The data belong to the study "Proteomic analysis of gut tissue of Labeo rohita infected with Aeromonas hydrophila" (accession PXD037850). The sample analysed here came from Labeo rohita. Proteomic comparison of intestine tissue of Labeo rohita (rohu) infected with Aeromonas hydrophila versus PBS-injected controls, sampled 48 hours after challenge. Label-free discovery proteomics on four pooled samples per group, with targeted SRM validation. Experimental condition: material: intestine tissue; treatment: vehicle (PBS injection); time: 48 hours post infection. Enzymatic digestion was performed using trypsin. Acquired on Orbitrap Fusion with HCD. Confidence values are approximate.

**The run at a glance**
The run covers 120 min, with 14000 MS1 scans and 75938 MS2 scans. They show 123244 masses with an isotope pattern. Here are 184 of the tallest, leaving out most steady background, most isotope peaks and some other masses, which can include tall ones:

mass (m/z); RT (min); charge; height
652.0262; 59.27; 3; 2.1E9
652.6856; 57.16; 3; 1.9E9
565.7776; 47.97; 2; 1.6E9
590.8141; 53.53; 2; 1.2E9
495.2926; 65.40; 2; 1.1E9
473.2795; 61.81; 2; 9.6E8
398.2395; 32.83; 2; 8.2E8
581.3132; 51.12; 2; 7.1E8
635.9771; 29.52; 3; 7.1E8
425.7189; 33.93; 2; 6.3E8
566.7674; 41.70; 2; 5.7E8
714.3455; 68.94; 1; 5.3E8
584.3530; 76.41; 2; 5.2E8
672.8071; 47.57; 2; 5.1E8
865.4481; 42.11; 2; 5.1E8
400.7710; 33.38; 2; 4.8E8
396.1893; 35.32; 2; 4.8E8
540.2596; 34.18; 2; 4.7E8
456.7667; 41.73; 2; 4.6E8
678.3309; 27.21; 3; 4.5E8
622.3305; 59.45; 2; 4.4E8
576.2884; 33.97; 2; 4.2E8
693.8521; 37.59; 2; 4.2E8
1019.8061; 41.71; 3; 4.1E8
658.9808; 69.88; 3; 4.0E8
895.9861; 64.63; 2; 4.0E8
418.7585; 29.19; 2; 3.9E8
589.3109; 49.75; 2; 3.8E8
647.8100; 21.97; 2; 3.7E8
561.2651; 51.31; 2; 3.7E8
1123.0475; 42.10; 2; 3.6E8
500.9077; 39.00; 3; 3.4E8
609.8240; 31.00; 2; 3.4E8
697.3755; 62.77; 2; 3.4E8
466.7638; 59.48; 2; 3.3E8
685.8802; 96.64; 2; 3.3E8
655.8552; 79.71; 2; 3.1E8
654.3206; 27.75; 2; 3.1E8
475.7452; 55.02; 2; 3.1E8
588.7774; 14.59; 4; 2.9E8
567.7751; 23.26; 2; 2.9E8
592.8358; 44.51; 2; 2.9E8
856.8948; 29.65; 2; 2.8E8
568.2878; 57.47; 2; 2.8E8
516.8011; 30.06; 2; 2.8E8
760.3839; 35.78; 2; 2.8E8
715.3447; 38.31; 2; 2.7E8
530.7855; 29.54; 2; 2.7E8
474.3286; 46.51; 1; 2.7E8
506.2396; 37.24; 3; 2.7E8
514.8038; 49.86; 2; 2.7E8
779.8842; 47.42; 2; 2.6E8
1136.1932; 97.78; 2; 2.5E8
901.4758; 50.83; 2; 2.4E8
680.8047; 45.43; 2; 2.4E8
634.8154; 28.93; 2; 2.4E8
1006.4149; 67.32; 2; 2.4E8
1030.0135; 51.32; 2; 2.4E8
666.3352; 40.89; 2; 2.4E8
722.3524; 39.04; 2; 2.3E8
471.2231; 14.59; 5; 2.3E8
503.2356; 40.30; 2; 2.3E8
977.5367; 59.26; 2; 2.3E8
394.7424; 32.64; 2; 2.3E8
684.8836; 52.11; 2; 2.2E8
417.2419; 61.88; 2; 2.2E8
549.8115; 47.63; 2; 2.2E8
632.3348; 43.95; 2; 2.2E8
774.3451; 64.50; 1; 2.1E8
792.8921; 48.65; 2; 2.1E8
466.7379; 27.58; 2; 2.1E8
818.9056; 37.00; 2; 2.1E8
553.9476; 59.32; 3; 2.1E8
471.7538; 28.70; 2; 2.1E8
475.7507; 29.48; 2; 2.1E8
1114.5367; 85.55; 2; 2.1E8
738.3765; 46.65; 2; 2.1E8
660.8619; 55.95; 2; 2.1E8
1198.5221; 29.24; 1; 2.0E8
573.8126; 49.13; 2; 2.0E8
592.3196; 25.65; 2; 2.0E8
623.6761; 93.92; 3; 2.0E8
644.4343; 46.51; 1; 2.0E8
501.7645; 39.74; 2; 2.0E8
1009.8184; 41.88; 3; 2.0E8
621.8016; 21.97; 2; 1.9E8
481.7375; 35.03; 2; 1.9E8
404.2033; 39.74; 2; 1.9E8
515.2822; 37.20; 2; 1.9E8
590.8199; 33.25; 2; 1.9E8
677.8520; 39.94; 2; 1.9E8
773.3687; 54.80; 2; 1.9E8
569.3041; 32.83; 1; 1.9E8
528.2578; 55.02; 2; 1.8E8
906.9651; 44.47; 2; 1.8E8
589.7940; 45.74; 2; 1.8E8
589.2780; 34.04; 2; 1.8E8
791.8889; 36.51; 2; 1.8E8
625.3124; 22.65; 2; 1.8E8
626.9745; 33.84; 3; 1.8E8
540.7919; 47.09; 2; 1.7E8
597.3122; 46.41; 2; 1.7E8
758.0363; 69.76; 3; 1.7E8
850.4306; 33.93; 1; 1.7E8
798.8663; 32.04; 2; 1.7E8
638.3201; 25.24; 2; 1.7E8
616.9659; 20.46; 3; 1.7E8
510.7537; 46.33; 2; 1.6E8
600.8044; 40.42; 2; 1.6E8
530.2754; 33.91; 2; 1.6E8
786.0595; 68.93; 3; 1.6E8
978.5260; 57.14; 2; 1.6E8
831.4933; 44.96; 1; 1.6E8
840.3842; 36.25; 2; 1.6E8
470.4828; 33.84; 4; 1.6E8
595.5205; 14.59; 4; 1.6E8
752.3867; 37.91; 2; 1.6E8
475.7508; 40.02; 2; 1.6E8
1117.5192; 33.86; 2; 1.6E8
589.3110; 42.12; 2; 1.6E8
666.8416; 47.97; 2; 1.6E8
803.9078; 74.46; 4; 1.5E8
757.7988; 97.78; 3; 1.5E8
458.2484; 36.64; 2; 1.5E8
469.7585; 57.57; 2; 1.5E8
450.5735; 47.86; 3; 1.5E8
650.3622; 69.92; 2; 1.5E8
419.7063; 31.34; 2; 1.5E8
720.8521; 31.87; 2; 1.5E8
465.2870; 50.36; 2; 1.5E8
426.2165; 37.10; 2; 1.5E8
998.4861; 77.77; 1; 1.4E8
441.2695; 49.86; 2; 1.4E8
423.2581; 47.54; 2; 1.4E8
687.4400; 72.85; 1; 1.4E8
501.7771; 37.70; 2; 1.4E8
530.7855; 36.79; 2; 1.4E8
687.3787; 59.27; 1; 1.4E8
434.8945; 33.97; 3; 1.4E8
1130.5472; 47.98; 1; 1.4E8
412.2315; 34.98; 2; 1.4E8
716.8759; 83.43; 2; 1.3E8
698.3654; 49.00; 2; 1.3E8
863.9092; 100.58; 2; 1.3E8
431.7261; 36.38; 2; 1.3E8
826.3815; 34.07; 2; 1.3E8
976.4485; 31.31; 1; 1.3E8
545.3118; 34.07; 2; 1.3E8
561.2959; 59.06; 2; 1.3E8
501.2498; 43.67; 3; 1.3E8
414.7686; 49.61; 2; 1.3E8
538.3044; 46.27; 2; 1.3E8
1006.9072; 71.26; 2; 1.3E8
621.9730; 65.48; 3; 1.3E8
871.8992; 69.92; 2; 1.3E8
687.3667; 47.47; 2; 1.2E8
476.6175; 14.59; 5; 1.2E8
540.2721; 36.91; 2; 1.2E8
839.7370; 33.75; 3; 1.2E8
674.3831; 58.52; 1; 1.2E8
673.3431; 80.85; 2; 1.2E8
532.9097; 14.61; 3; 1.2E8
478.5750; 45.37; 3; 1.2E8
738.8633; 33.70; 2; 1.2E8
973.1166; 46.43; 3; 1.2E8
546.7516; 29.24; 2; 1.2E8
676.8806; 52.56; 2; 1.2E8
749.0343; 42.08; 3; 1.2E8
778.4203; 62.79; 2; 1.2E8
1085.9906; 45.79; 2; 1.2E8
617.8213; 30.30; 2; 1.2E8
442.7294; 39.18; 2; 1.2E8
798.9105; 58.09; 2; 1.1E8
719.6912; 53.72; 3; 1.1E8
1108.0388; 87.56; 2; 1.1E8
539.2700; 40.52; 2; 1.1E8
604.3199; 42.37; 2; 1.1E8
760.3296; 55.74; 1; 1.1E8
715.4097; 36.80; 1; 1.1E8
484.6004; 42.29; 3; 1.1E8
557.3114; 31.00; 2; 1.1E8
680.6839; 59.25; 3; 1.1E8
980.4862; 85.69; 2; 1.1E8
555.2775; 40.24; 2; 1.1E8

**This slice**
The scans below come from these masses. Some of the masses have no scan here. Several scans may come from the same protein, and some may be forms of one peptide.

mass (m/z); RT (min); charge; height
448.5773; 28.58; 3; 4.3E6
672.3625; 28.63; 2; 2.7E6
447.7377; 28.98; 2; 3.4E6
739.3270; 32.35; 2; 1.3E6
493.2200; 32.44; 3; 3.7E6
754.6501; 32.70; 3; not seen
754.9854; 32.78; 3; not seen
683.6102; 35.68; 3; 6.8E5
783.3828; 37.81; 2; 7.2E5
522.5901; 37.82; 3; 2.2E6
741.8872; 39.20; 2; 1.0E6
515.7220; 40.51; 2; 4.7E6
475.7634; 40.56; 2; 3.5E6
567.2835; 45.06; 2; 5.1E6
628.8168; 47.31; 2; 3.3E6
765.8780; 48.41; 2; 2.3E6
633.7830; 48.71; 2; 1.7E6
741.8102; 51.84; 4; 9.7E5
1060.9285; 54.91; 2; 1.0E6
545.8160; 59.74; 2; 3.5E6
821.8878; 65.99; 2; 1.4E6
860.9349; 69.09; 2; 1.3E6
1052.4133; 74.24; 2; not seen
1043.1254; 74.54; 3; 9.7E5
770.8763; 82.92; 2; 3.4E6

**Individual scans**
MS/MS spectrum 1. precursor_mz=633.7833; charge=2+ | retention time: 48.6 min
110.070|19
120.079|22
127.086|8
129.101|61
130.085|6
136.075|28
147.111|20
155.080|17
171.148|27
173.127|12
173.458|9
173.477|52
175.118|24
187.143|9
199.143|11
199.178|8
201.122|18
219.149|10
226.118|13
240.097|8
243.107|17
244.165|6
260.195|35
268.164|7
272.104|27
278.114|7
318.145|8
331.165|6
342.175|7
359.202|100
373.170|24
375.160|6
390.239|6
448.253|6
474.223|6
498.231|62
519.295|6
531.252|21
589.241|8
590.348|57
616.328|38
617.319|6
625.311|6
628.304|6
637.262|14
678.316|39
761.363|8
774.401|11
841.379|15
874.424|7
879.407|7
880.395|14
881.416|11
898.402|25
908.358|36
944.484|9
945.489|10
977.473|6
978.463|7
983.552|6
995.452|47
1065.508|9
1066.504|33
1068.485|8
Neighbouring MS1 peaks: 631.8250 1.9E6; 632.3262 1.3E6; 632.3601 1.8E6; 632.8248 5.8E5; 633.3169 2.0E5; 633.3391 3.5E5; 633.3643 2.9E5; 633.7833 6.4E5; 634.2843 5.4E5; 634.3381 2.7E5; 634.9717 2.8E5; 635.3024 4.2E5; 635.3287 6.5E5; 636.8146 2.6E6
Ion assignments: {"y1": 175.118, "y3": 359.202, "y4": 474.223, "y5": 531.252, "y6": 678.316, "y7": 841.379, "y8": 898.402, "y9": 995.452, "y9++": 498.231, "b2": 272.104, "b5": 589.241, "b8": 908.358, "y3-NH3": 342.175, "y8-H2O": 880.395, "internal-PG-CO": 127.086, "internal-PG": 155.080, "internal-PGY": 318.145, "internal-PGYFGD": 637.262, "immonium F": 120.079, "immonium Y": 136.075}
Rank 1: C(+39.99)KPGYFGDPSR
Confidence: 0.75
Other candidates: nothing close

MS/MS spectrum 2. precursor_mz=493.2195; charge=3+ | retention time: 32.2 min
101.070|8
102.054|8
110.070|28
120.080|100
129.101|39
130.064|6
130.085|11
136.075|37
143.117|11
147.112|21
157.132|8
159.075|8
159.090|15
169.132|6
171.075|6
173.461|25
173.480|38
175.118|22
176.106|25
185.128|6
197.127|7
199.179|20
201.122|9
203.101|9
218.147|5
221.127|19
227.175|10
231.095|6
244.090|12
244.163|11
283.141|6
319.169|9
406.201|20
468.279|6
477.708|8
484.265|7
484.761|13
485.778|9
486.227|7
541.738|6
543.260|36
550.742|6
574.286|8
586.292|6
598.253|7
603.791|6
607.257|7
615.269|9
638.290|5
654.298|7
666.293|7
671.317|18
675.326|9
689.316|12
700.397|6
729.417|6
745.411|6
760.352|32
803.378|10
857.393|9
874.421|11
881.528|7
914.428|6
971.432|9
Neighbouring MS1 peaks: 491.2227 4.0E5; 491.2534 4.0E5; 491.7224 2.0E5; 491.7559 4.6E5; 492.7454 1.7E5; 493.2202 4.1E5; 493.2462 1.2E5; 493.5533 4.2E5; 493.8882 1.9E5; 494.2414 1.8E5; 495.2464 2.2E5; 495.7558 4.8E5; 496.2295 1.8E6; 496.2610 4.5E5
Ion assignments: {"y1": 175.118, "y3": 319.169, "y4": 406.201, "y5": 543.260, "y6": 671.317, "y7": 857.393, "y8": 971.432, "y8++": 486.227, "y9++": 550.742, "y10++": 615.269, "y6-NH3": 654.298, "y8-NH3++": 477.708, "y9-H2O++": 541.738, "a2": 221.127, "immonium Q": 101.070, "immonium E": 102.054, "immonium H": 110.070, "immonium F": 120.080, "immonium W": 159.090}
Rank 1: FTEENWQHSSGR
Confidence: 0.99
Other candidates: nothing close

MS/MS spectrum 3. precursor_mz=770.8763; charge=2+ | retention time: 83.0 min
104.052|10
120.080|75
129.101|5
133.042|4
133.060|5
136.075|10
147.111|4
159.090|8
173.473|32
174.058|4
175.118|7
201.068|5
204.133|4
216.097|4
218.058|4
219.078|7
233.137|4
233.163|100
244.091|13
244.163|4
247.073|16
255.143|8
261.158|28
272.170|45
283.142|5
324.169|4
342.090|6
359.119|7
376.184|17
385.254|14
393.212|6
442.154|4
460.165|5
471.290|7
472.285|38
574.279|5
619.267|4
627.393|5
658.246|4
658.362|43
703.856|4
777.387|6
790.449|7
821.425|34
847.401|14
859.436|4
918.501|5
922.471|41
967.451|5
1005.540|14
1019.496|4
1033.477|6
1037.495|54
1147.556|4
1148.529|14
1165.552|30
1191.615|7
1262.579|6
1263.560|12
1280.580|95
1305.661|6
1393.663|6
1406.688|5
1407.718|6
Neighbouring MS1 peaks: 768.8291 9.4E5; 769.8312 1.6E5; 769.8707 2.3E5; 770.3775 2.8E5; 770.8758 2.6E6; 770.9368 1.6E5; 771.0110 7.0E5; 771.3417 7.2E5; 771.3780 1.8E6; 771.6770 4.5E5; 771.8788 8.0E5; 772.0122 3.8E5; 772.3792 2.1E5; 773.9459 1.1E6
Ion assignments: {"y1": 175.118, "y2": 272.170, "y3": 385.254, "y4": 472.285, "y5": 658.362, "y6": 821.425, "y7": 922.471, "y8": 1037.495, "y9": 1165.552, "y10": 1280.580, "y11": 1393.663, "b2": 261.158, "b3": 376.184, "b5": 619.267, "y2-NH3": 255.143, "y8-H2O": 1019.496, "y9-NH3": 1148.529, "y9-H2O++": 574.279, "y10-H2O": 1262.579, "y10-NH3": 1263.560, "a2": 233.163, "internal-DQ-CO": 216.097, "internal-DQ": 244.091, "internal-DQD": 359.119, "internal-DQDT": 460.165, "immonium F": 120.080, "immonium Y": 136.075, "immonium W": 159.090}
Rank 1: FLDQDTYWSLPR
Confidence: 0.99
Other candidates: nothing close

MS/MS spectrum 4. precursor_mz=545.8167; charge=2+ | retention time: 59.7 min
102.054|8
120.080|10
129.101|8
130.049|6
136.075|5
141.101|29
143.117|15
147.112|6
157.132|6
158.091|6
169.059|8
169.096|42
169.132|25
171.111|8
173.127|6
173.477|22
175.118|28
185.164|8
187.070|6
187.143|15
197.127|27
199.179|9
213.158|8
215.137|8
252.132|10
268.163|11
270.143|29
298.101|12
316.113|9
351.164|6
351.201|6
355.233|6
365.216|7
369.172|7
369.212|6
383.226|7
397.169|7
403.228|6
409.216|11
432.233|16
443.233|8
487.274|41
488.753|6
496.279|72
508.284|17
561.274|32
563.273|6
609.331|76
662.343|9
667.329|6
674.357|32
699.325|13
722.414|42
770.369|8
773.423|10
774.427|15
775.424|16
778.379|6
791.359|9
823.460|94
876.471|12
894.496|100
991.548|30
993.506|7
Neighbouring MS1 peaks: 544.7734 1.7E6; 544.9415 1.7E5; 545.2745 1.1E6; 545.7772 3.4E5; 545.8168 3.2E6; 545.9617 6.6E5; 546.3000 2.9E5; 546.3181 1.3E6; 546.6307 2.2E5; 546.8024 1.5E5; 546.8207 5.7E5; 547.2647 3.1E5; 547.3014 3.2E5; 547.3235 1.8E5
Ion assignments: {"y1": 175.118, "y3": 409.216, "y4": 508.284, "y5": 609.331, "y6": 722.414, "y7": 823.460, "y8": 894.496, "y9": 991.548, "y9++": 496.279, "b2": 197.127, "b3": 268.163, "b4": 369.212, "y1-NH3": 158.091, "y7-H2O++": 403.228, "y9-H2O++": 487.274, "b4-H2O": 351.201, "a2": 169.132, "internal-PA-CO": 141.101, "internal-PA": 169.096, "internal-TI-CO": 187.143, "internal-TI": 215.137, "internal-PAT-H2O": 252.132, "internal-PAT": 270.143, "internal-PATI": 383.226, "immonium F": 120.080}
Rank 1: VPATITVSFR
Confidence: 0.99
Other candidates: nothing close

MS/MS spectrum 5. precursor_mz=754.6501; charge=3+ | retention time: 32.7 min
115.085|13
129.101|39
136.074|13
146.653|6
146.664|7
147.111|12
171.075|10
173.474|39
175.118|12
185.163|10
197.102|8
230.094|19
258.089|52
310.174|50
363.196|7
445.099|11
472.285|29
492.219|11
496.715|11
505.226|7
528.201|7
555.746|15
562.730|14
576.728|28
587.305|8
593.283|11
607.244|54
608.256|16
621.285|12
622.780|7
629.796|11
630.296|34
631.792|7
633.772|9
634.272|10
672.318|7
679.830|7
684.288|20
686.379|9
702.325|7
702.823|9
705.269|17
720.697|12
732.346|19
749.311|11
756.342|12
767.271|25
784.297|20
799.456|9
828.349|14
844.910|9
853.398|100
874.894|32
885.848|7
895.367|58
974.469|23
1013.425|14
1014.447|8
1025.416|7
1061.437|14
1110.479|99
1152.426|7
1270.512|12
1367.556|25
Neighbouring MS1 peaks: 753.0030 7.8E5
Ion assignments: {"y1": 175.118, "y3": 363.196, "y5": 593.283, "y6": 756.342, "y7": 853.398, "y8": 1013.425, "y9": 1110.479, "y9++": 555.746, "y10": 1270.512, "y11": 1367.556, "y11++": 684.288, "y13++": 828.349, "b4": 492.219, "b5": 607.244, "b6": 767.271, "b7": 895.367, "b8++": 496.715, "b9++": 576.728, "b11++": 705.269, "b14++": 885.848, "b2-NH3": 197.102, "internal-PC(+57.02)-CO": 230.094, "internal-PC(+57.02)": 258.089, "immonium Y": 136.074}
Rank 1: GRYDDC(+57.02)KPC(+57.02)PC(+57.02)PYTETSR
Confidence: 0.99
Other candidates: nothing close

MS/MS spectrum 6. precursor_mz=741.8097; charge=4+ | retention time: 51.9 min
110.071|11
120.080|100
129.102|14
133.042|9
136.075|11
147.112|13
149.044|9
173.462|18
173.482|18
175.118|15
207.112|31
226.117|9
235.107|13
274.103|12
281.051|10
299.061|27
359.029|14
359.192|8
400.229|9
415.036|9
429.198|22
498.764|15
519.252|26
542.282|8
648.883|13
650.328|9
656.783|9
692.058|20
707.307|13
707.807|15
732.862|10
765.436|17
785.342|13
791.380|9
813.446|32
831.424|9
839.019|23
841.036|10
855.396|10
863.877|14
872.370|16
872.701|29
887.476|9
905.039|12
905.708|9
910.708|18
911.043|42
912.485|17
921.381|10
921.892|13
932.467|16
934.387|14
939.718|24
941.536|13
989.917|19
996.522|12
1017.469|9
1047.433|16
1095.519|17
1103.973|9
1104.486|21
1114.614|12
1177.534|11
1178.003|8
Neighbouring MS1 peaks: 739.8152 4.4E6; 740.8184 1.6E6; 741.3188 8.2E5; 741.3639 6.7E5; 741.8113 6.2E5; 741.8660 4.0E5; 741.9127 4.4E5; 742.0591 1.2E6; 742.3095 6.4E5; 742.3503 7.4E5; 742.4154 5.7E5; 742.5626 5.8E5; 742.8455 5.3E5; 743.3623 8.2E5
Ion assignments: {"y1": 175.118, "y6": 650.328, "y9++": 519.252, "y11++": 656.783, "y12++": 707.307, "y15++": 863.877, "y16++": 921.381, "y17++": 989.917, "y18++": 1047.433, "y19++": 1103.973, "y20+++": 785.342, "y22+++": 872.370, "y23+++": 910.708, "y24+++": 939.718, "b2": 235.107, "a2": 207.112, "immonium H": 110.071, "immonium F": 120.080, "immonium C(cam)": 133.042, "immonium Y": 136.075, "y12++ isotope": 707.807, "y22+++ isotope": 872.701, "y23+++ isotope": 911.043}
Rank 1: FSDTC(+57.02)FLDHDNQATC(+57.02)DAC(+57.02)RPGYTGR
Confidence: 0.99
Other candidates: nothing close

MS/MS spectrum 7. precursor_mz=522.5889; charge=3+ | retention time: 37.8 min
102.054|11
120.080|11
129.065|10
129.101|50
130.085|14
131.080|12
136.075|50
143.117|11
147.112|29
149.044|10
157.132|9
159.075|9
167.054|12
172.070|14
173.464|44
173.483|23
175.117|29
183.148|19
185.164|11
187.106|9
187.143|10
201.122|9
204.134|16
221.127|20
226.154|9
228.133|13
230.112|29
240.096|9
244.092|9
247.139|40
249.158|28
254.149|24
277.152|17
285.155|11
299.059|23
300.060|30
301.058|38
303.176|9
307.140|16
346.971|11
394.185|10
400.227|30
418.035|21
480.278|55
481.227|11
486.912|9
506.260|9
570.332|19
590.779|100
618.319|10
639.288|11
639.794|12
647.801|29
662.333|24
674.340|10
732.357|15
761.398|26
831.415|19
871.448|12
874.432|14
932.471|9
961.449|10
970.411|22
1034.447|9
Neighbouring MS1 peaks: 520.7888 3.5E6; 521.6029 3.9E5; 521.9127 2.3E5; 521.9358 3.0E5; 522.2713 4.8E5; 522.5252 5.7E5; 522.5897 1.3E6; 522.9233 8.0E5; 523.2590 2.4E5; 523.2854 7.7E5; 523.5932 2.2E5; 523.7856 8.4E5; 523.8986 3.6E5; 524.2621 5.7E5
Ion assignments: {"y1": 147.112, "y2": 307.140, "y7": 970.411, "y9++": 590.779, "y10++": 647.801, "b2": 159.075, "y1-H2O": 129.101, "y1-NH3": 130.085, "y10-NH3++": 639.288, "b3-H2O": 254.149, "a2": 131.080, "immonium Y": 136.075, "y10-NH3++ isotope": 639.794}
Rank 1: GTINPISRPC(+57.02)YC(+57.02)K
Confidence: 0.99
Other candidates: nothing close

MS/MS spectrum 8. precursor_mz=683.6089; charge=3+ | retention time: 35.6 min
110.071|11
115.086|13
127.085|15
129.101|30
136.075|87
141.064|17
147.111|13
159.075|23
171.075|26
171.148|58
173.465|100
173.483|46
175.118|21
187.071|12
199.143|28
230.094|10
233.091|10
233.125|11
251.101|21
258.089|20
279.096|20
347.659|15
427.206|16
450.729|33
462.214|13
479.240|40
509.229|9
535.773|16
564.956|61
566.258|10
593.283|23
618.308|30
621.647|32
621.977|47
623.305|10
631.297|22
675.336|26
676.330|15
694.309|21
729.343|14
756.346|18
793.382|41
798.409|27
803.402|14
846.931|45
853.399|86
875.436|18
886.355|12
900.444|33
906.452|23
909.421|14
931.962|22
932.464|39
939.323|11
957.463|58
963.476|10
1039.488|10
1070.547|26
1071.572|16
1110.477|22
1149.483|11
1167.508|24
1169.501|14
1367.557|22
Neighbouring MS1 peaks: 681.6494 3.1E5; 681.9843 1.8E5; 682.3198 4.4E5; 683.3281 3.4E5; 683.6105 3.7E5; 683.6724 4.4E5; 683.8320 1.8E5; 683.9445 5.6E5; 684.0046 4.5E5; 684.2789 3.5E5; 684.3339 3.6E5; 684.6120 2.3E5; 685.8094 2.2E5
Compared with scan 5, this peptide measures about 213.12 Da lighter. Recurring here: that scan's y1, y5, y6, y7, y9 and y11. Moved by the same mass: scan 5's b4 to 279.096 (b2 here).
Ion assignments: {"y1": 175.118, "y5": 593.283, "y6": 756.346, "y7": 853.399, "y7++": 427.206, "y9": 1110.477, "y11": 1367.557, "b2": 279.096, "b7": 939.323, "a2": 251.101, "immonium Y": 136.075}
Rank 1: YDDC(+57.02)KPC(+57.02)PC(+57.02)PYTETSR
Confidence: 0.90
Other candidates: nothing close

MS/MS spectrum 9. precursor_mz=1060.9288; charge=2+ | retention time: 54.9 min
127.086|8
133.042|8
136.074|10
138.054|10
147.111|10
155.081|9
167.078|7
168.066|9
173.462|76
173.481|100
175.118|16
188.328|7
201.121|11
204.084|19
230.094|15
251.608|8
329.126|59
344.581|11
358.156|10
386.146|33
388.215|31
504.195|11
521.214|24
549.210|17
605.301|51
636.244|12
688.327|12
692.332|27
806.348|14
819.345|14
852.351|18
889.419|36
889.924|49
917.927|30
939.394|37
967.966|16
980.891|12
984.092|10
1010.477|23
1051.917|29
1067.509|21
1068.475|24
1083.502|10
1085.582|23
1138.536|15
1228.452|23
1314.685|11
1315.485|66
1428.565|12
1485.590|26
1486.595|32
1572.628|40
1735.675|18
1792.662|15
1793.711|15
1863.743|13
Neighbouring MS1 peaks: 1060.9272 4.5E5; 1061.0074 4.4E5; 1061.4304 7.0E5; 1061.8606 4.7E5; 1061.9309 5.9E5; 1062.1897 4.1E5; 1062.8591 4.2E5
Ion assignments: {"y1": 175.118, "y5": 605.301, "y6": 692.332, "y7": 852.351, "y8": 939.394, "y10": 1228.452, "y11": 1315.485, "y12": 1428.565, "y13": 1485.590, "y14": 1572.628, "y15": 1735.675, "y17": 1863.743, "y18++": 980.891, "b3": 329.126, "b4": 386.146, "b5": 549.210, "b6": 636.244, "b8": 806.348, "a1": 133.042, "a2": 230.094, "a5": 521.214, "p-H2O++": 1051.917, "internal-PG-CO": 127.086, "internal-PG": 155.081, "internal-LS": 201.121, "immonium Y": 136.074, "y13 isotope": 1486.595}
Rank 1: C(+57.02)PAGYSGLSC(+57.02)ESC(+57.02)SPGFER
Confidence: 0.99
Other candidates: nothing close

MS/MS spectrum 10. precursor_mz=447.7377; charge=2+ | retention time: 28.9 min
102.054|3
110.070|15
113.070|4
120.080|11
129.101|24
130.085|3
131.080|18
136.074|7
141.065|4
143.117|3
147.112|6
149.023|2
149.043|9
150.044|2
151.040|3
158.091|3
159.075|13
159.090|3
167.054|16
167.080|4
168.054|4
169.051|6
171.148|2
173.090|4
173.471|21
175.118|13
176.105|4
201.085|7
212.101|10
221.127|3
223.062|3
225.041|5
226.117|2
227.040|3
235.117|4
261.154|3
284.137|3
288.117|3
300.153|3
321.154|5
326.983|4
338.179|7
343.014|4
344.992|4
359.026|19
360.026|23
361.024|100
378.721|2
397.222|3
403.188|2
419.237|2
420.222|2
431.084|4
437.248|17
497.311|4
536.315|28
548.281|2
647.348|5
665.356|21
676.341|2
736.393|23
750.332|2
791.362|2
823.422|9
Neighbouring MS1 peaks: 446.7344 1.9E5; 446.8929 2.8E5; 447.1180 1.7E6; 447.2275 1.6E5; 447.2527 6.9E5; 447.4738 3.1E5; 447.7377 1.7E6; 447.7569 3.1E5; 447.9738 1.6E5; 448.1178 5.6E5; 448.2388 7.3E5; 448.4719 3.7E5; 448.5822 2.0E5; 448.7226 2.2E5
Ion assignments: {"y1": 175.118, "y2": 338.179, "y3": 437.248, "y4": 536.315, "y5": 665.356, "y6": 736.393, "y7": 823.422, "b2": 159.075, "y1-NH3": 158.091, "y2-NH3": 321.154, "y3-H2O": 419.237, "y3-NH3": 420.222, "y5-H2O": 647.348, "b2-H2O": 141.065, "b3-H2O": 212.101, "a2": 131.080, "internal-SAE": 288.117, "internal-AEV": 300.153, "immonium E": 102.054, "immonium Y": 136.074}
Rank 1: ASAEVVYR
Confidence: 0.99
Other candidates: nothing close

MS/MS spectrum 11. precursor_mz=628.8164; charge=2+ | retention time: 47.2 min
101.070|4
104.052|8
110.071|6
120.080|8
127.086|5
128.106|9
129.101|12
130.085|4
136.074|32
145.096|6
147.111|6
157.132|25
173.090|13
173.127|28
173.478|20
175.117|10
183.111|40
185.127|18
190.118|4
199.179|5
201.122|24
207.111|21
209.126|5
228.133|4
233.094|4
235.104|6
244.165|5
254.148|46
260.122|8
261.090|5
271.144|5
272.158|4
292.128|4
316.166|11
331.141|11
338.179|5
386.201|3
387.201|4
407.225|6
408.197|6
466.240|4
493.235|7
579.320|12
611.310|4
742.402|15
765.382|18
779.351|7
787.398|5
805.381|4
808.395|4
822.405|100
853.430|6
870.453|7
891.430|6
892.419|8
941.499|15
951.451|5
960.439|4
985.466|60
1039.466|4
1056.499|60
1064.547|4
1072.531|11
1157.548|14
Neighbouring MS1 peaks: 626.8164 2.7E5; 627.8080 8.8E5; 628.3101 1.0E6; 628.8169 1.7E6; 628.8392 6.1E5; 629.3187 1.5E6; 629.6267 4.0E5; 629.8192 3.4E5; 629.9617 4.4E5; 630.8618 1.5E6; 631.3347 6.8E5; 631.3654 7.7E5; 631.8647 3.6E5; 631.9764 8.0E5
Ion assignments: {"y1": 175.117, "y2": 338.179, "y3": 466.240, "y4": 579.320, "y6": 765.382, "y7": 822.405, "y8": 985.466, "y8++": 493.235, "y9": 1056.499, "y10": 1157.548, "b2": 201.122, "b3": 272.158, "y7-NH3": 805.381, "y9-NH3": 1039.466, "b2-H2O": 183.111, "b3-H2O": 254.148, "a2": 173.127, "a3": 244.165, "internal-TA-CO": 145.096, "internal-TA": 173.090, "internal-AY-CO": 207.111, "internal-AY": 235.104, "internal-QY": 292.128, "immonium Q": 101.070, "immonium Y": 136.074}
Rank 1: VTAYGGELQYR
Confidence: 0.99
Other candidates: nothing close

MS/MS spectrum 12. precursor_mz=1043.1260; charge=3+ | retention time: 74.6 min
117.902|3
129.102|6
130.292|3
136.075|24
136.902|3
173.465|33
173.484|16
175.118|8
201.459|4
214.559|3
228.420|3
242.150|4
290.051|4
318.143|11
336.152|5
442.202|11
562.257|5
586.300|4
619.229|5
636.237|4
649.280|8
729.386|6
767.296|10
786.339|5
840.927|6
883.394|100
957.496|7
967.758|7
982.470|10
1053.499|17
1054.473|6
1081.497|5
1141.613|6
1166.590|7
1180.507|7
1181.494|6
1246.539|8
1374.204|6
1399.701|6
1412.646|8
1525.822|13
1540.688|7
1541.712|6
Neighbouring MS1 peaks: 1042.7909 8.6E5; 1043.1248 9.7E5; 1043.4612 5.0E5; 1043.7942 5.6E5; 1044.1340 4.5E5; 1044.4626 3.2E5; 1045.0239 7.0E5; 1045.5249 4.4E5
Ion assignments: {"y1": 175.118, "y5": 562.257, "y6": 649.280, "y7": 786.339, "y8": 883.394, "y8++": 442.202, "y9": 982.470, "y10": 1053.499, "y11": 1166.590, "y13": 1412.646, "y14": 1540.688, "y22++": 1180.507, "b3": 336.152, "b7": 767.296, "b3-H2O": 318.143, "b6-NH3": 619.229, "immonium Y": 136.075}
Rank 1: ATYADNMAESSMSNIQMDIAVPHSTGNDR selected as M+1
Confidence: 0.90
Other candidates: nothing close

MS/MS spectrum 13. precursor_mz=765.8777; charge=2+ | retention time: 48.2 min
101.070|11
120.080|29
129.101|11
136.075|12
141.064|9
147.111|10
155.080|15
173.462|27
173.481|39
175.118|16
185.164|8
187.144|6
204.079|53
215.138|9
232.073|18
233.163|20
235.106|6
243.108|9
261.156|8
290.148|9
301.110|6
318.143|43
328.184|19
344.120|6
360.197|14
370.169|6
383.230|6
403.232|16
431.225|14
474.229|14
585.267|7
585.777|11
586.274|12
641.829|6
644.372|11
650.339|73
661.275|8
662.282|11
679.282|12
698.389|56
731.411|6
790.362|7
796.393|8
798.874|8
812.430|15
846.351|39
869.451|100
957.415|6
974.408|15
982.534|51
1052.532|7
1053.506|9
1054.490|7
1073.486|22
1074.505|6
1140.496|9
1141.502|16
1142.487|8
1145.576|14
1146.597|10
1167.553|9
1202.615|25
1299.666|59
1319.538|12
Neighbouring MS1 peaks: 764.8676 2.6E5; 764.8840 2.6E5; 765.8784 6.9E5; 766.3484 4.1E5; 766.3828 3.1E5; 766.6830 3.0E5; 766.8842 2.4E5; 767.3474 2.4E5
Ion assignments: {"y1": 175.118, "y3": 360.197, "y6": 698.389, "y7": 812.430, "y8": 869.451, "y9": 982.534, "y11": 1202.615, "y12": 1299.666, "y12++": 650.339, "b2": 232.073, "y12-NH3++": 641.829, "a2": 204.079, "internal-PG": 155.080, "internal-PGY": 318.143, "internal-PGYI": 431.225, "immonium Q": 101.070, "immonium Y": 136.075}
Rank 1: C(+57.02)APGYIGNPQLGQR
Confidence: 0.99
Other candidates: nothing close

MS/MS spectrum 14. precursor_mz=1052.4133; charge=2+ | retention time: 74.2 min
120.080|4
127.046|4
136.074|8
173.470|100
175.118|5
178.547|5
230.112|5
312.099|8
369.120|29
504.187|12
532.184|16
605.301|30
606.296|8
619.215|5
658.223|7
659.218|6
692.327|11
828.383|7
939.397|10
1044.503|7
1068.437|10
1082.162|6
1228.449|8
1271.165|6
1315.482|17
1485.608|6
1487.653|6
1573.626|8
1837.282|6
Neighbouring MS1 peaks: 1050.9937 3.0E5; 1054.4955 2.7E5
Relative to scan 9, this peptide measures about 17.03 Da lighter. Shared peaks include that scan's y1, y5, y6, y8, y11 and y13. Shifted by that mass: scan 9's b3 to 312.099, b4 to 369.120, b5 to 532.184, b6 to 619.215.
Ion assignments: {"y1": 175.118, "y5": 605.301, "y6": 692.327, "y8": 939.397, "y9": 1068.437, "y11": 1315.482, "y13": 1485.608, "b3": 312.099, "b4": 369.120, "b5": 532.184, "b6": 619.215, "b7-H2O": 658.223, "a5": 504.187, "immonium F": 120.080, "immonium Y": 136.074}
Rank 1: C(+39.99)PAGYSGLSC(+57.02)ESC(+57.02)SPGFER
Confidence: 0.70
Other candidates: nothing close

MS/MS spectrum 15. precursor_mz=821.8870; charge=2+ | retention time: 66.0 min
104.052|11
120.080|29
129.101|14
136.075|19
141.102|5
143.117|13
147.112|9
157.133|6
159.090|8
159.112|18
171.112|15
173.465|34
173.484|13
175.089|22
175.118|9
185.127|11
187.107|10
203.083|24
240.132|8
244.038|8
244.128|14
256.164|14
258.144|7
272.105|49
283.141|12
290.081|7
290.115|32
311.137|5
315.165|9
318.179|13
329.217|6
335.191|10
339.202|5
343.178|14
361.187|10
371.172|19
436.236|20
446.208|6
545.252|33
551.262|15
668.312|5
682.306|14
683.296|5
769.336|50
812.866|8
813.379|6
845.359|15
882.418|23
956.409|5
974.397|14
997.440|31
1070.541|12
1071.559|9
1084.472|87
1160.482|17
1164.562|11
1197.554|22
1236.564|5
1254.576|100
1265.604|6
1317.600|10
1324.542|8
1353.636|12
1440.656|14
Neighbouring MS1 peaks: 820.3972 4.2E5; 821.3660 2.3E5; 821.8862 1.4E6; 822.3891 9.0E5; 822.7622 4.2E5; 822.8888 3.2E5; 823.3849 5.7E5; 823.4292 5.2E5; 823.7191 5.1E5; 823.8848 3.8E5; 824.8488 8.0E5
Ion assignments: {"y1": 147.112, "y3": 335.191, "y4": 436.236, "y5": 551.262, "y6": 682.306, "y7": 769.336, "y8": 882.418, "y9": 997.440, "y10": 1084.472, "y11": 1197.554, "y12": 1254.576, "y13": 1353.636, "y14": 1440.656, "b2": 203.083, "b3": 290.115, "b5": 446.208, "y1-H2O": 129.101, "y12-H2O": 1236.564, "y13-H2O++": 668.312, "b3-H2O": 272.105, "b4-H2O": 371.172, "a2": 175.089, "p-H2O++": 812.866, "p-NH3++": 813.379, "internal-SV-CO": 159.112, "internal-SV": 187.107, "internal-ASV-H2O": 240.132, "internal-SVG": 244.128, "internal-ASV": 258.144, "internal-ASVG": 315.165, "immonium M": 104.052}
Rank 1: MASVGLSDISMDTTSK
Confidence: 0.99
Other candidates: nothing close
Further peaks fit a co-eluting peptide: VAFYWEGNEPGDEK [z=2] - b2 171.112, b3 318.179, y5 545.252, y8 845.359, y9 974.397, y10 1160.482

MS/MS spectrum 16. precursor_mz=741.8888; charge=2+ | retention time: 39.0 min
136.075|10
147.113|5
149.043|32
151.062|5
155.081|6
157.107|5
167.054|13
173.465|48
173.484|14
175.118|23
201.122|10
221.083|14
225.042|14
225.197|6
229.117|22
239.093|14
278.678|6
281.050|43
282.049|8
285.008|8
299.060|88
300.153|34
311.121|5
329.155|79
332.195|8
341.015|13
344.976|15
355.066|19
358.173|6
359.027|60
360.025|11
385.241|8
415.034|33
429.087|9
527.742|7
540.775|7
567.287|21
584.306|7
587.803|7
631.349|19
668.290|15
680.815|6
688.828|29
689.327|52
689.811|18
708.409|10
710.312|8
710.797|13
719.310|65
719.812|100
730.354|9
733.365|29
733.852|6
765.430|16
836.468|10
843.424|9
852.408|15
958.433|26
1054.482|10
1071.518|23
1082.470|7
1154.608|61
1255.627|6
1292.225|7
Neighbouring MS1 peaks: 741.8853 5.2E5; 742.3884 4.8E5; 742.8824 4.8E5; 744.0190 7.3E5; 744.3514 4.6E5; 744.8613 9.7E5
Ion assignments: {"y1": 175.118, "y5": 631.349, "y7": 843.424, "y10": 1154.608, "b3": 329.155, "b8": 852.408, "y1-H2O": 157.107, "p-NH3++": 733.365}
Rank 1: RGDPTLPDTINQR
Confidence: 0.90
Other candidates: nothing close

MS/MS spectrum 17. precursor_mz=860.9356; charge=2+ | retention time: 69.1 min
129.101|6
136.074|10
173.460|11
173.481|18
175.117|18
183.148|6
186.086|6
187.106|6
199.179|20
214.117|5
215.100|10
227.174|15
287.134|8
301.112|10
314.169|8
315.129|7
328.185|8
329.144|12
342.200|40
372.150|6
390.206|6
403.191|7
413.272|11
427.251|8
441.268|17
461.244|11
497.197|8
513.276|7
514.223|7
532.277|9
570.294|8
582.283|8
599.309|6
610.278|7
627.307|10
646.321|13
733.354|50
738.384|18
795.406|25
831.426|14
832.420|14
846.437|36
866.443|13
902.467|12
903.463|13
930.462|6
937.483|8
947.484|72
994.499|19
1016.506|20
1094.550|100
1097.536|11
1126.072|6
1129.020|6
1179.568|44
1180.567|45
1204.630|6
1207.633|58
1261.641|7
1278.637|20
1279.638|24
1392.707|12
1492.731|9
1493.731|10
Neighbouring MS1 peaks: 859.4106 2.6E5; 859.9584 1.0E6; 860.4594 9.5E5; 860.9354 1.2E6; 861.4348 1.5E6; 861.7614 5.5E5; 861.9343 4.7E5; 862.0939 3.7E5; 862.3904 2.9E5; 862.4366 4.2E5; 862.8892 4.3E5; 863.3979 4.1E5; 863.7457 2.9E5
Ion assignments: {"y1": 175.117, "y3": 390.206, "y4": 461.244, "y5": 532.277, "y6": 646.321, "y7": 733.354, "y8": 846.437, "y9": 947.484, "y10": 1094.550, "y11": 1207.633, "y13": 1392.707, "y16++": 832.420, "b3": 214.117, "b4": 329.144, "b6": 514.223, "b7": 627.307, "y9-NH3": 930.462, "b6-NH3": 497.197, "b7-NH3": 610.278, "a7": 599.309, "internal-GQ": 186.086, "internal-VN(+0.98)-CO": 187.106, "internal-VN(+0.98)": 215.100, "internal-ANT": 287.134, "internal-N(+0.98)GQ": 301.112}
Rank 1: GGVN(+0.98)GQLFTLSNAANTR
Confidence: 0.95
Other candidates: nothing close

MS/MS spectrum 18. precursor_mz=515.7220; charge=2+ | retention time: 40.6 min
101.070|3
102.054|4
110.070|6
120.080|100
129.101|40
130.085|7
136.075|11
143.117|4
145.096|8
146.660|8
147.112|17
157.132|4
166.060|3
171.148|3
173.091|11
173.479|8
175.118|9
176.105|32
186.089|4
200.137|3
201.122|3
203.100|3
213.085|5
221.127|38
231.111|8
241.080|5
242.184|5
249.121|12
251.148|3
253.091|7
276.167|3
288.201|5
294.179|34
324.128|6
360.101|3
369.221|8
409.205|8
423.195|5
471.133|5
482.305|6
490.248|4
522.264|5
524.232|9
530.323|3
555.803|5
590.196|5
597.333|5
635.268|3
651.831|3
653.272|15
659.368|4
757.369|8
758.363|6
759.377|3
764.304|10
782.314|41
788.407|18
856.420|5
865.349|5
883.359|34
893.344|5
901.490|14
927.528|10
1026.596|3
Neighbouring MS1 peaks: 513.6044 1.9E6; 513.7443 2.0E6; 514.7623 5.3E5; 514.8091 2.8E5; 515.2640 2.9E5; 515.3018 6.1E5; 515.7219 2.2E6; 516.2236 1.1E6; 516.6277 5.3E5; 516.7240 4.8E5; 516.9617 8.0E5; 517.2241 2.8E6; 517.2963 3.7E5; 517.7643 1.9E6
Ion assignments: {"y1": 147.112, "y2": 294.179, "y3": 409.205, "y4": 524.232, "y5": 653.272, "y6": 782.314, "y7": 883.359, "b2": 249.121, "y1-H2O": 129.101, "y1-NH3": 130.085, "y2-H2O": 276.167, "y5-H2O": 635.268, "y6-H2O": 764.304, "y7-H2O": 865.349, "b2-H2O": 231.111, "a2": 221.127, "internal-EDD": 360.101, "immonium E": 102.054, "immonium F": 120.080}
Rank 1: FTEEDDFK
Confidence: 0.99
Other candidates: nothing close

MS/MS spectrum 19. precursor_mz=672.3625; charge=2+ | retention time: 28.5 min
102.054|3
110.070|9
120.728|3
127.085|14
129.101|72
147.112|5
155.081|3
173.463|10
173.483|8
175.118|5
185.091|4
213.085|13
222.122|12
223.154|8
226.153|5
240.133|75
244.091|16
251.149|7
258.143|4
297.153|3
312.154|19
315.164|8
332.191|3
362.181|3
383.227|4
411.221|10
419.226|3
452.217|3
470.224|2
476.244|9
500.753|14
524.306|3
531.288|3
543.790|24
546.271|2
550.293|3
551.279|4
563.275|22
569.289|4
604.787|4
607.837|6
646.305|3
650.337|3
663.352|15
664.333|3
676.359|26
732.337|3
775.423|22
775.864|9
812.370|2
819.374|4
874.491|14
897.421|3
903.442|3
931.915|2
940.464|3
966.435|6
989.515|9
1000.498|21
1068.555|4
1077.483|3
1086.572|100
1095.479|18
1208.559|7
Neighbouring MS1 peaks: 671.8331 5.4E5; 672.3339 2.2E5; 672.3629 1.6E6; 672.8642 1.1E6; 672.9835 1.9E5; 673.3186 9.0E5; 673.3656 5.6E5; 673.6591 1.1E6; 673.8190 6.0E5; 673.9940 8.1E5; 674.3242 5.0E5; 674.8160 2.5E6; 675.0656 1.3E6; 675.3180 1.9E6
Ion assignments: {"y1": 147.112, "y3": 332.191, "y4": 419.226, "y5": 476.244, "y6": 563.275, "y7": 676.359, "y8": 775.423, "y9": 874.491, "y10": 989.515, "y11": 1086.572, "y11++": 543.790, "y12++": 607.837, "b2": 258.143, "b4": 470.224, "b5": 569.289, "y1-H2O": 129.101, "y3-NH3": 315.164, "y11-H2O": 1068.555, "b2-H2O": 240.133, "b4-H2O": 452.217, "b5-H2O": 551.279, "a1": 102.054, "p-H2O++": 663.352, "internal-PD-CO": 185.091, "internal-PD": 213.085, "internal-KP": 226.153, "internal-PDV": 312.154, "internal-PDVV": 411.221, "internal-PDVVL": 524.306}
Rank 1: EKPDVVLSGSGQK
Confidence: 0.99
Other candidates: nothing close

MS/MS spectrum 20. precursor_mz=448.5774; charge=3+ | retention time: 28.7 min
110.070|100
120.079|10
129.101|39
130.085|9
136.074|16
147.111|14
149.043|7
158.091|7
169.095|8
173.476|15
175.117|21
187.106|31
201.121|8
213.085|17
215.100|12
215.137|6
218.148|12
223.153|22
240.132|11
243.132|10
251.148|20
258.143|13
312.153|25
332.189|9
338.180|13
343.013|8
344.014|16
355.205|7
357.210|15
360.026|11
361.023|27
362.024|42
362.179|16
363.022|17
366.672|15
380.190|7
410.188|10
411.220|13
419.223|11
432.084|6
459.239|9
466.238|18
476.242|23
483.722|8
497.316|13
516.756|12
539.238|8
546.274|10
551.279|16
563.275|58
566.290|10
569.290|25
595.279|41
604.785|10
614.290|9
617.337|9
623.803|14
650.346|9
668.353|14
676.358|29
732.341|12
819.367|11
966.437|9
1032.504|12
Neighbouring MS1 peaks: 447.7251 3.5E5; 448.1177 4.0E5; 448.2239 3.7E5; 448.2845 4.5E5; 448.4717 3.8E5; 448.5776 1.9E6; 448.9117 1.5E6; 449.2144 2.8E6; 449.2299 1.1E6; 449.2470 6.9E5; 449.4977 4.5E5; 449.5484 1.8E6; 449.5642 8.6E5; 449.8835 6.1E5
Same neutral mass as scan 19, in a different charge state and at about the same time. Shared peaks include that scan's b2, b5, y1, y3, y4, y5, y6 and y7.
Ion assignments: {"y1": 147.111, "y3": 332.189, "y4": 419.223, "y5": 476.242, "y6": 563.275, "y7": 676.358, "b2": 258.143, "b5": 569.290, "b6": 668.353, "y1-H2O": 129.101, "y1-NH3": 130.085, "b2-H2O": 240.132, "b3-H2O++": 169.095, "b5-H2O": 551.279, "b6-H2O": 650.346, "internal-PDV": 312.153, "internal-VLSG": 357.210, "internal-PDVV": 411.220}
Rank 1: EKPDVVLSGSGQK
Confidence: 0.99
Other candidates: nothing close
Further peaks fit a co-eluting peptide: HLEFSHEQYR [z=3] - y1 175.117, b2 251.148, y2 338.180, b3 380.190, y3 466.238, y4 595.279, b5 614.290, y5 732.341, y6 819.367, y7 966.437

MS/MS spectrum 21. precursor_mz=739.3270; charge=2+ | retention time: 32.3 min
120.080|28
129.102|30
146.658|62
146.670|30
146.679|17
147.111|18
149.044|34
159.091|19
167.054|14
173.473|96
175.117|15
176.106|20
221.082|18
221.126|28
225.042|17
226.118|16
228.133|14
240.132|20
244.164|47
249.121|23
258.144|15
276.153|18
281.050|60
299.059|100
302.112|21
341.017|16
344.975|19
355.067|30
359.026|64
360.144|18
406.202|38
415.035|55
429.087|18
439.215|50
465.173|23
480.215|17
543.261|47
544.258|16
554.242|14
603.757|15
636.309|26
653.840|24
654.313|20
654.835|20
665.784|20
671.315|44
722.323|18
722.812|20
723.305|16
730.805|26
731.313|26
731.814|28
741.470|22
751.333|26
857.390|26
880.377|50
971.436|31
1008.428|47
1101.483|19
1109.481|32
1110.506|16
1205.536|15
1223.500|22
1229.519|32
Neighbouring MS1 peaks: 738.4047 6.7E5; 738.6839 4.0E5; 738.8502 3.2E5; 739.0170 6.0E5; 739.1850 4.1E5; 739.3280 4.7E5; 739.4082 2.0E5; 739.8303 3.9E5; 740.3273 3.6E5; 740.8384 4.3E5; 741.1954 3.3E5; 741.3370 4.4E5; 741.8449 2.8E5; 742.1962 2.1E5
Same neutral mass as scan 2, in a different charge state and at about the same time. Recurring here: that scan's y1, y4, y5, y6, y7 and y8.
Ion assignments: {"y1": 175.117, "y4": 406.202, "y5": 543.261, "y6": 671.315, "y7": 857.390, "y8": 971.436, "y10": 1229.519, "y11++": 665.784, "b2": 249.121, "a2": 221.126, "p-NH3++": 730.805, "immonium F": 120.080, "immonium W": 159.091}
Rank 1: FTEENWQHSSGR
Confidence: 0.99
Other candidates: nothing close

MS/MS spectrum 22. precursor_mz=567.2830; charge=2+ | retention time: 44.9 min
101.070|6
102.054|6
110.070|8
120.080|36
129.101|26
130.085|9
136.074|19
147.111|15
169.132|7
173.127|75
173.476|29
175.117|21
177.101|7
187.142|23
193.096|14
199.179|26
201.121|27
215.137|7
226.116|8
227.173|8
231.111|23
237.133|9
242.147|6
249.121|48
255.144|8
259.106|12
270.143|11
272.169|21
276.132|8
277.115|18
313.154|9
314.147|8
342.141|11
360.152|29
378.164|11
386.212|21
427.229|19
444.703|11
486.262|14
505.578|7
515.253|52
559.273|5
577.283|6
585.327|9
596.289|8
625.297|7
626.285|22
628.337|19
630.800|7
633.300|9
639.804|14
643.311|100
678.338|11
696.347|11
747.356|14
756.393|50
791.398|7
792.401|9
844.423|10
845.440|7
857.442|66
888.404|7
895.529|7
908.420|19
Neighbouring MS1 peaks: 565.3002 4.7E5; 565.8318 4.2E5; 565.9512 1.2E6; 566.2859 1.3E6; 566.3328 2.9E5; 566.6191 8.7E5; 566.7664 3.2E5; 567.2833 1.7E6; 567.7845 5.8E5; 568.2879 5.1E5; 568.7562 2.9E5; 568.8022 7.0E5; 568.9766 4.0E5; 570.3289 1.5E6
Ion assignments: {"y1": 175.117, "y2": 272.169, "y3": 386.212, "y4": 515.253, "y5": 643.311, "y6": 756.393, "y7": 857.442, "b2": 277.115, "b3": 378.164, "y2-NH3": 255.144, "y5-H2O": 625.297, "y5-NH3": 626.285, "y5-H2O++": 313.154, "b2-H2O": 259.106, "b3-H2O": 360.152, "a1": 102.054, "a2": 249.121, "internal-TL-CO": 187.142, "internal-TL": 215.137, "internal-LQ": 242.147, "immonium Q": 101.070, "immonium F": 120.080}
Rank 1: EFTLQENPR
Confidence: 0.99
Other candidates: nothing close

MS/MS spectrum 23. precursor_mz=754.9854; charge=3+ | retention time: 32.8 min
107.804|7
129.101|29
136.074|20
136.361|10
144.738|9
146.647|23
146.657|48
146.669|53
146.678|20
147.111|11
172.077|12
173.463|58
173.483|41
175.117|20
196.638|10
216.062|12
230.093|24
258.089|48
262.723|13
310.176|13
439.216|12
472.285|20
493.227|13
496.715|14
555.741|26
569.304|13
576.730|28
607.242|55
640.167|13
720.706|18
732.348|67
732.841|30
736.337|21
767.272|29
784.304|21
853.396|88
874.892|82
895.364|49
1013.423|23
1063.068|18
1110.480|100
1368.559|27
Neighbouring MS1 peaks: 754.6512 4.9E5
Ion assignments: {"y1": 175.117, "y7": 853.396, "y8": 1013.423, "y9": 1110.480, "y9++": 555.741, "b5": 607.242, "b6": 767.272, "b7": 895.364, "b8++": 496.715, "b9++": 576.730, "immonium Y": 136.074}
Rank 1: GRYDDC(+57.02)KPC(+57.02)PC(+57.02)PYTETSR selected as M+1
Confidence: 0.90
Other candidates: nothing close

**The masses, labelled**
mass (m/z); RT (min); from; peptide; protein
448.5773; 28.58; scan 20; EKPDVVLSGSGQK; Basement membrane-specific heparan sulfate proteoglycan core-like protein (A0A498LVR7)
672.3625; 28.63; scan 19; EKPDVVLSGSGQK; Basement membrane-specific heparan sulfate proteoglycan core-like protein (A0A498LVR7)
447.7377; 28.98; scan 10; ASAEVVYR; Basement membrane-specific heparan sulfate proteoglycan core-like protein (A0A498LVR7)
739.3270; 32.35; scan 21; FTEENWQHSSGR; Basement membrane-specific heparan sulfate proteoglycan core-like protein (A0A498LVR7)
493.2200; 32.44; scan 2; FTEENWQHSSGR; Basement membrane-specific heparan sulfate proteoglycan core-like protein (A0A498LVR7)
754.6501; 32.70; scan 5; GRYDDC(+57.02)KPC(+57.02)PC(+57.02)PYTETSR; Basement membrane-specific heparan sulfate proteoglycan core-like protein (A0A498LVR7)
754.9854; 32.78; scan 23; GRYDDC(+57.02)KPC(+57.02)PC(+57.02)PYTETSR selected as M+1; Basement membrane-specific heparan sulfate proteoglycan core-like protein (A0A498LVR7)
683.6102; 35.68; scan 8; YDDC(+57.02)KPC(+57.02)PC(+57.02)PYTETSR; Basement membrane-specific heparan sulfate proteoglycan core-like protein (A0A498LVR7)
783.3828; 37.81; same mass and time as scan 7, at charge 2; GTINPISRPC(+57.02)YC(+57.02)K; Basement membrane-specific heparan sulfate proteoglycan core-like protein (A0A498LVR7)
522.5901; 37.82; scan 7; GTINPISRPC(+57.02)YC(+57.02)K; Basement membrane-specific heparan sulfate proteoglycan core-like protein (A0A498LVR7)
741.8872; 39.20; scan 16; RGDPTLPDTINQR; Basement membrane-specific heparan sulfate proteoglycan core-like protein (A0A498LVR7)
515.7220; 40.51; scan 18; FTEEDDFK; Basement membrane-specific heparan sulfate proteoglycan core-like protein (A0A498LVR7)
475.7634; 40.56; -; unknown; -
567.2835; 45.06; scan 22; EFTLQENPR; Basement membrane-specific heparan sulfate proteoglycan core-like protein (A0A498LVR7)
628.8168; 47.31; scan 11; VTAYGGELQYR; Basement membrane-specific heparan sulfate proteoglycan core-like protein (A0A498LVR7)
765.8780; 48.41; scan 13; C(+57.02)APGYIGNPQLGQR; a variant or close relative of Basement membrane-specific heparan sulfate proteoglycan core-like protein (A0A498LVR7)
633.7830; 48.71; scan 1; C(+39.99)KPGYFGDPSR (uncertain); Basement membrane-specific heparan sulfate proteoglycan core-like protein (A0A498LVR7), if the peptide is right
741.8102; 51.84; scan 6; FSDTC(+57.02)FLDHDNQATC(+57.02)DAC(+57.02)RPGYTGR; Basement membrane-specific heparan sulfate proteoglycan core-like protein (A0A498LVR7)
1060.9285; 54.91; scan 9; C(+57.02)PAGYSGLSC(+57.02)ESC(+57.02)SPGFER; Basement membrane-specific heparan sulfate proteoglycan core-like protein (A0A498LVR7)
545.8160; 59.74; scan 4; VPATITVSFR; Basement membrane-specific heparan sulfate proteoglycan core-like protein (A0A498LVR7)
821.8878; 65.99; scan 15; MASVGLSDISMDTTSK; Basement membrane-specific heparan sulfate proteoglycan core-like protein (A0A498LVR7)
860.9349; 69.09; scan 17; GGVN(+0.98)GQLFTLSNAANTR; Basement membrane-specific heparan sulfate proteoglycan core-like protein (A0A498LVR7)
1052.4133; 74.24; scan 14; C(+39.99)PAGYSGLSC(+57.02)ESC(+57.02)SPGFER (uncertain); Basement membrane-specific heparan sulfate proteoglycan core-like protein (A0A498LVR7), if the peptide is right
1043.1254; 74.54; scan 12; ATYADNMAESSMSNIQMDIAVPHSTGNDR selected as M+1; Basement membrane-specific heparan sulfate proteoglycan core-like protein (A0A498LVR7)
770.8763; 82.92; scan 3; FLDQDTYWSLPR; Basement membrane-specific heparan sulfate proteoglycan core-like protein (A0A498LVR7)

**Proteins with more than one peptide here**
- Scans 2, 3, 4, 5, 6, 7, 8, 9, 10, 11, 12, 13, 15, 16, 17, 18, 19, 20, 21, 22 and 23: 18 peptides of Basement membrane-specific heparan sulfate proteoglycan core-like protein (ROHU_029862, A0A498LVR7) or of its close relatives. Scans 1 and 14 may belong here too.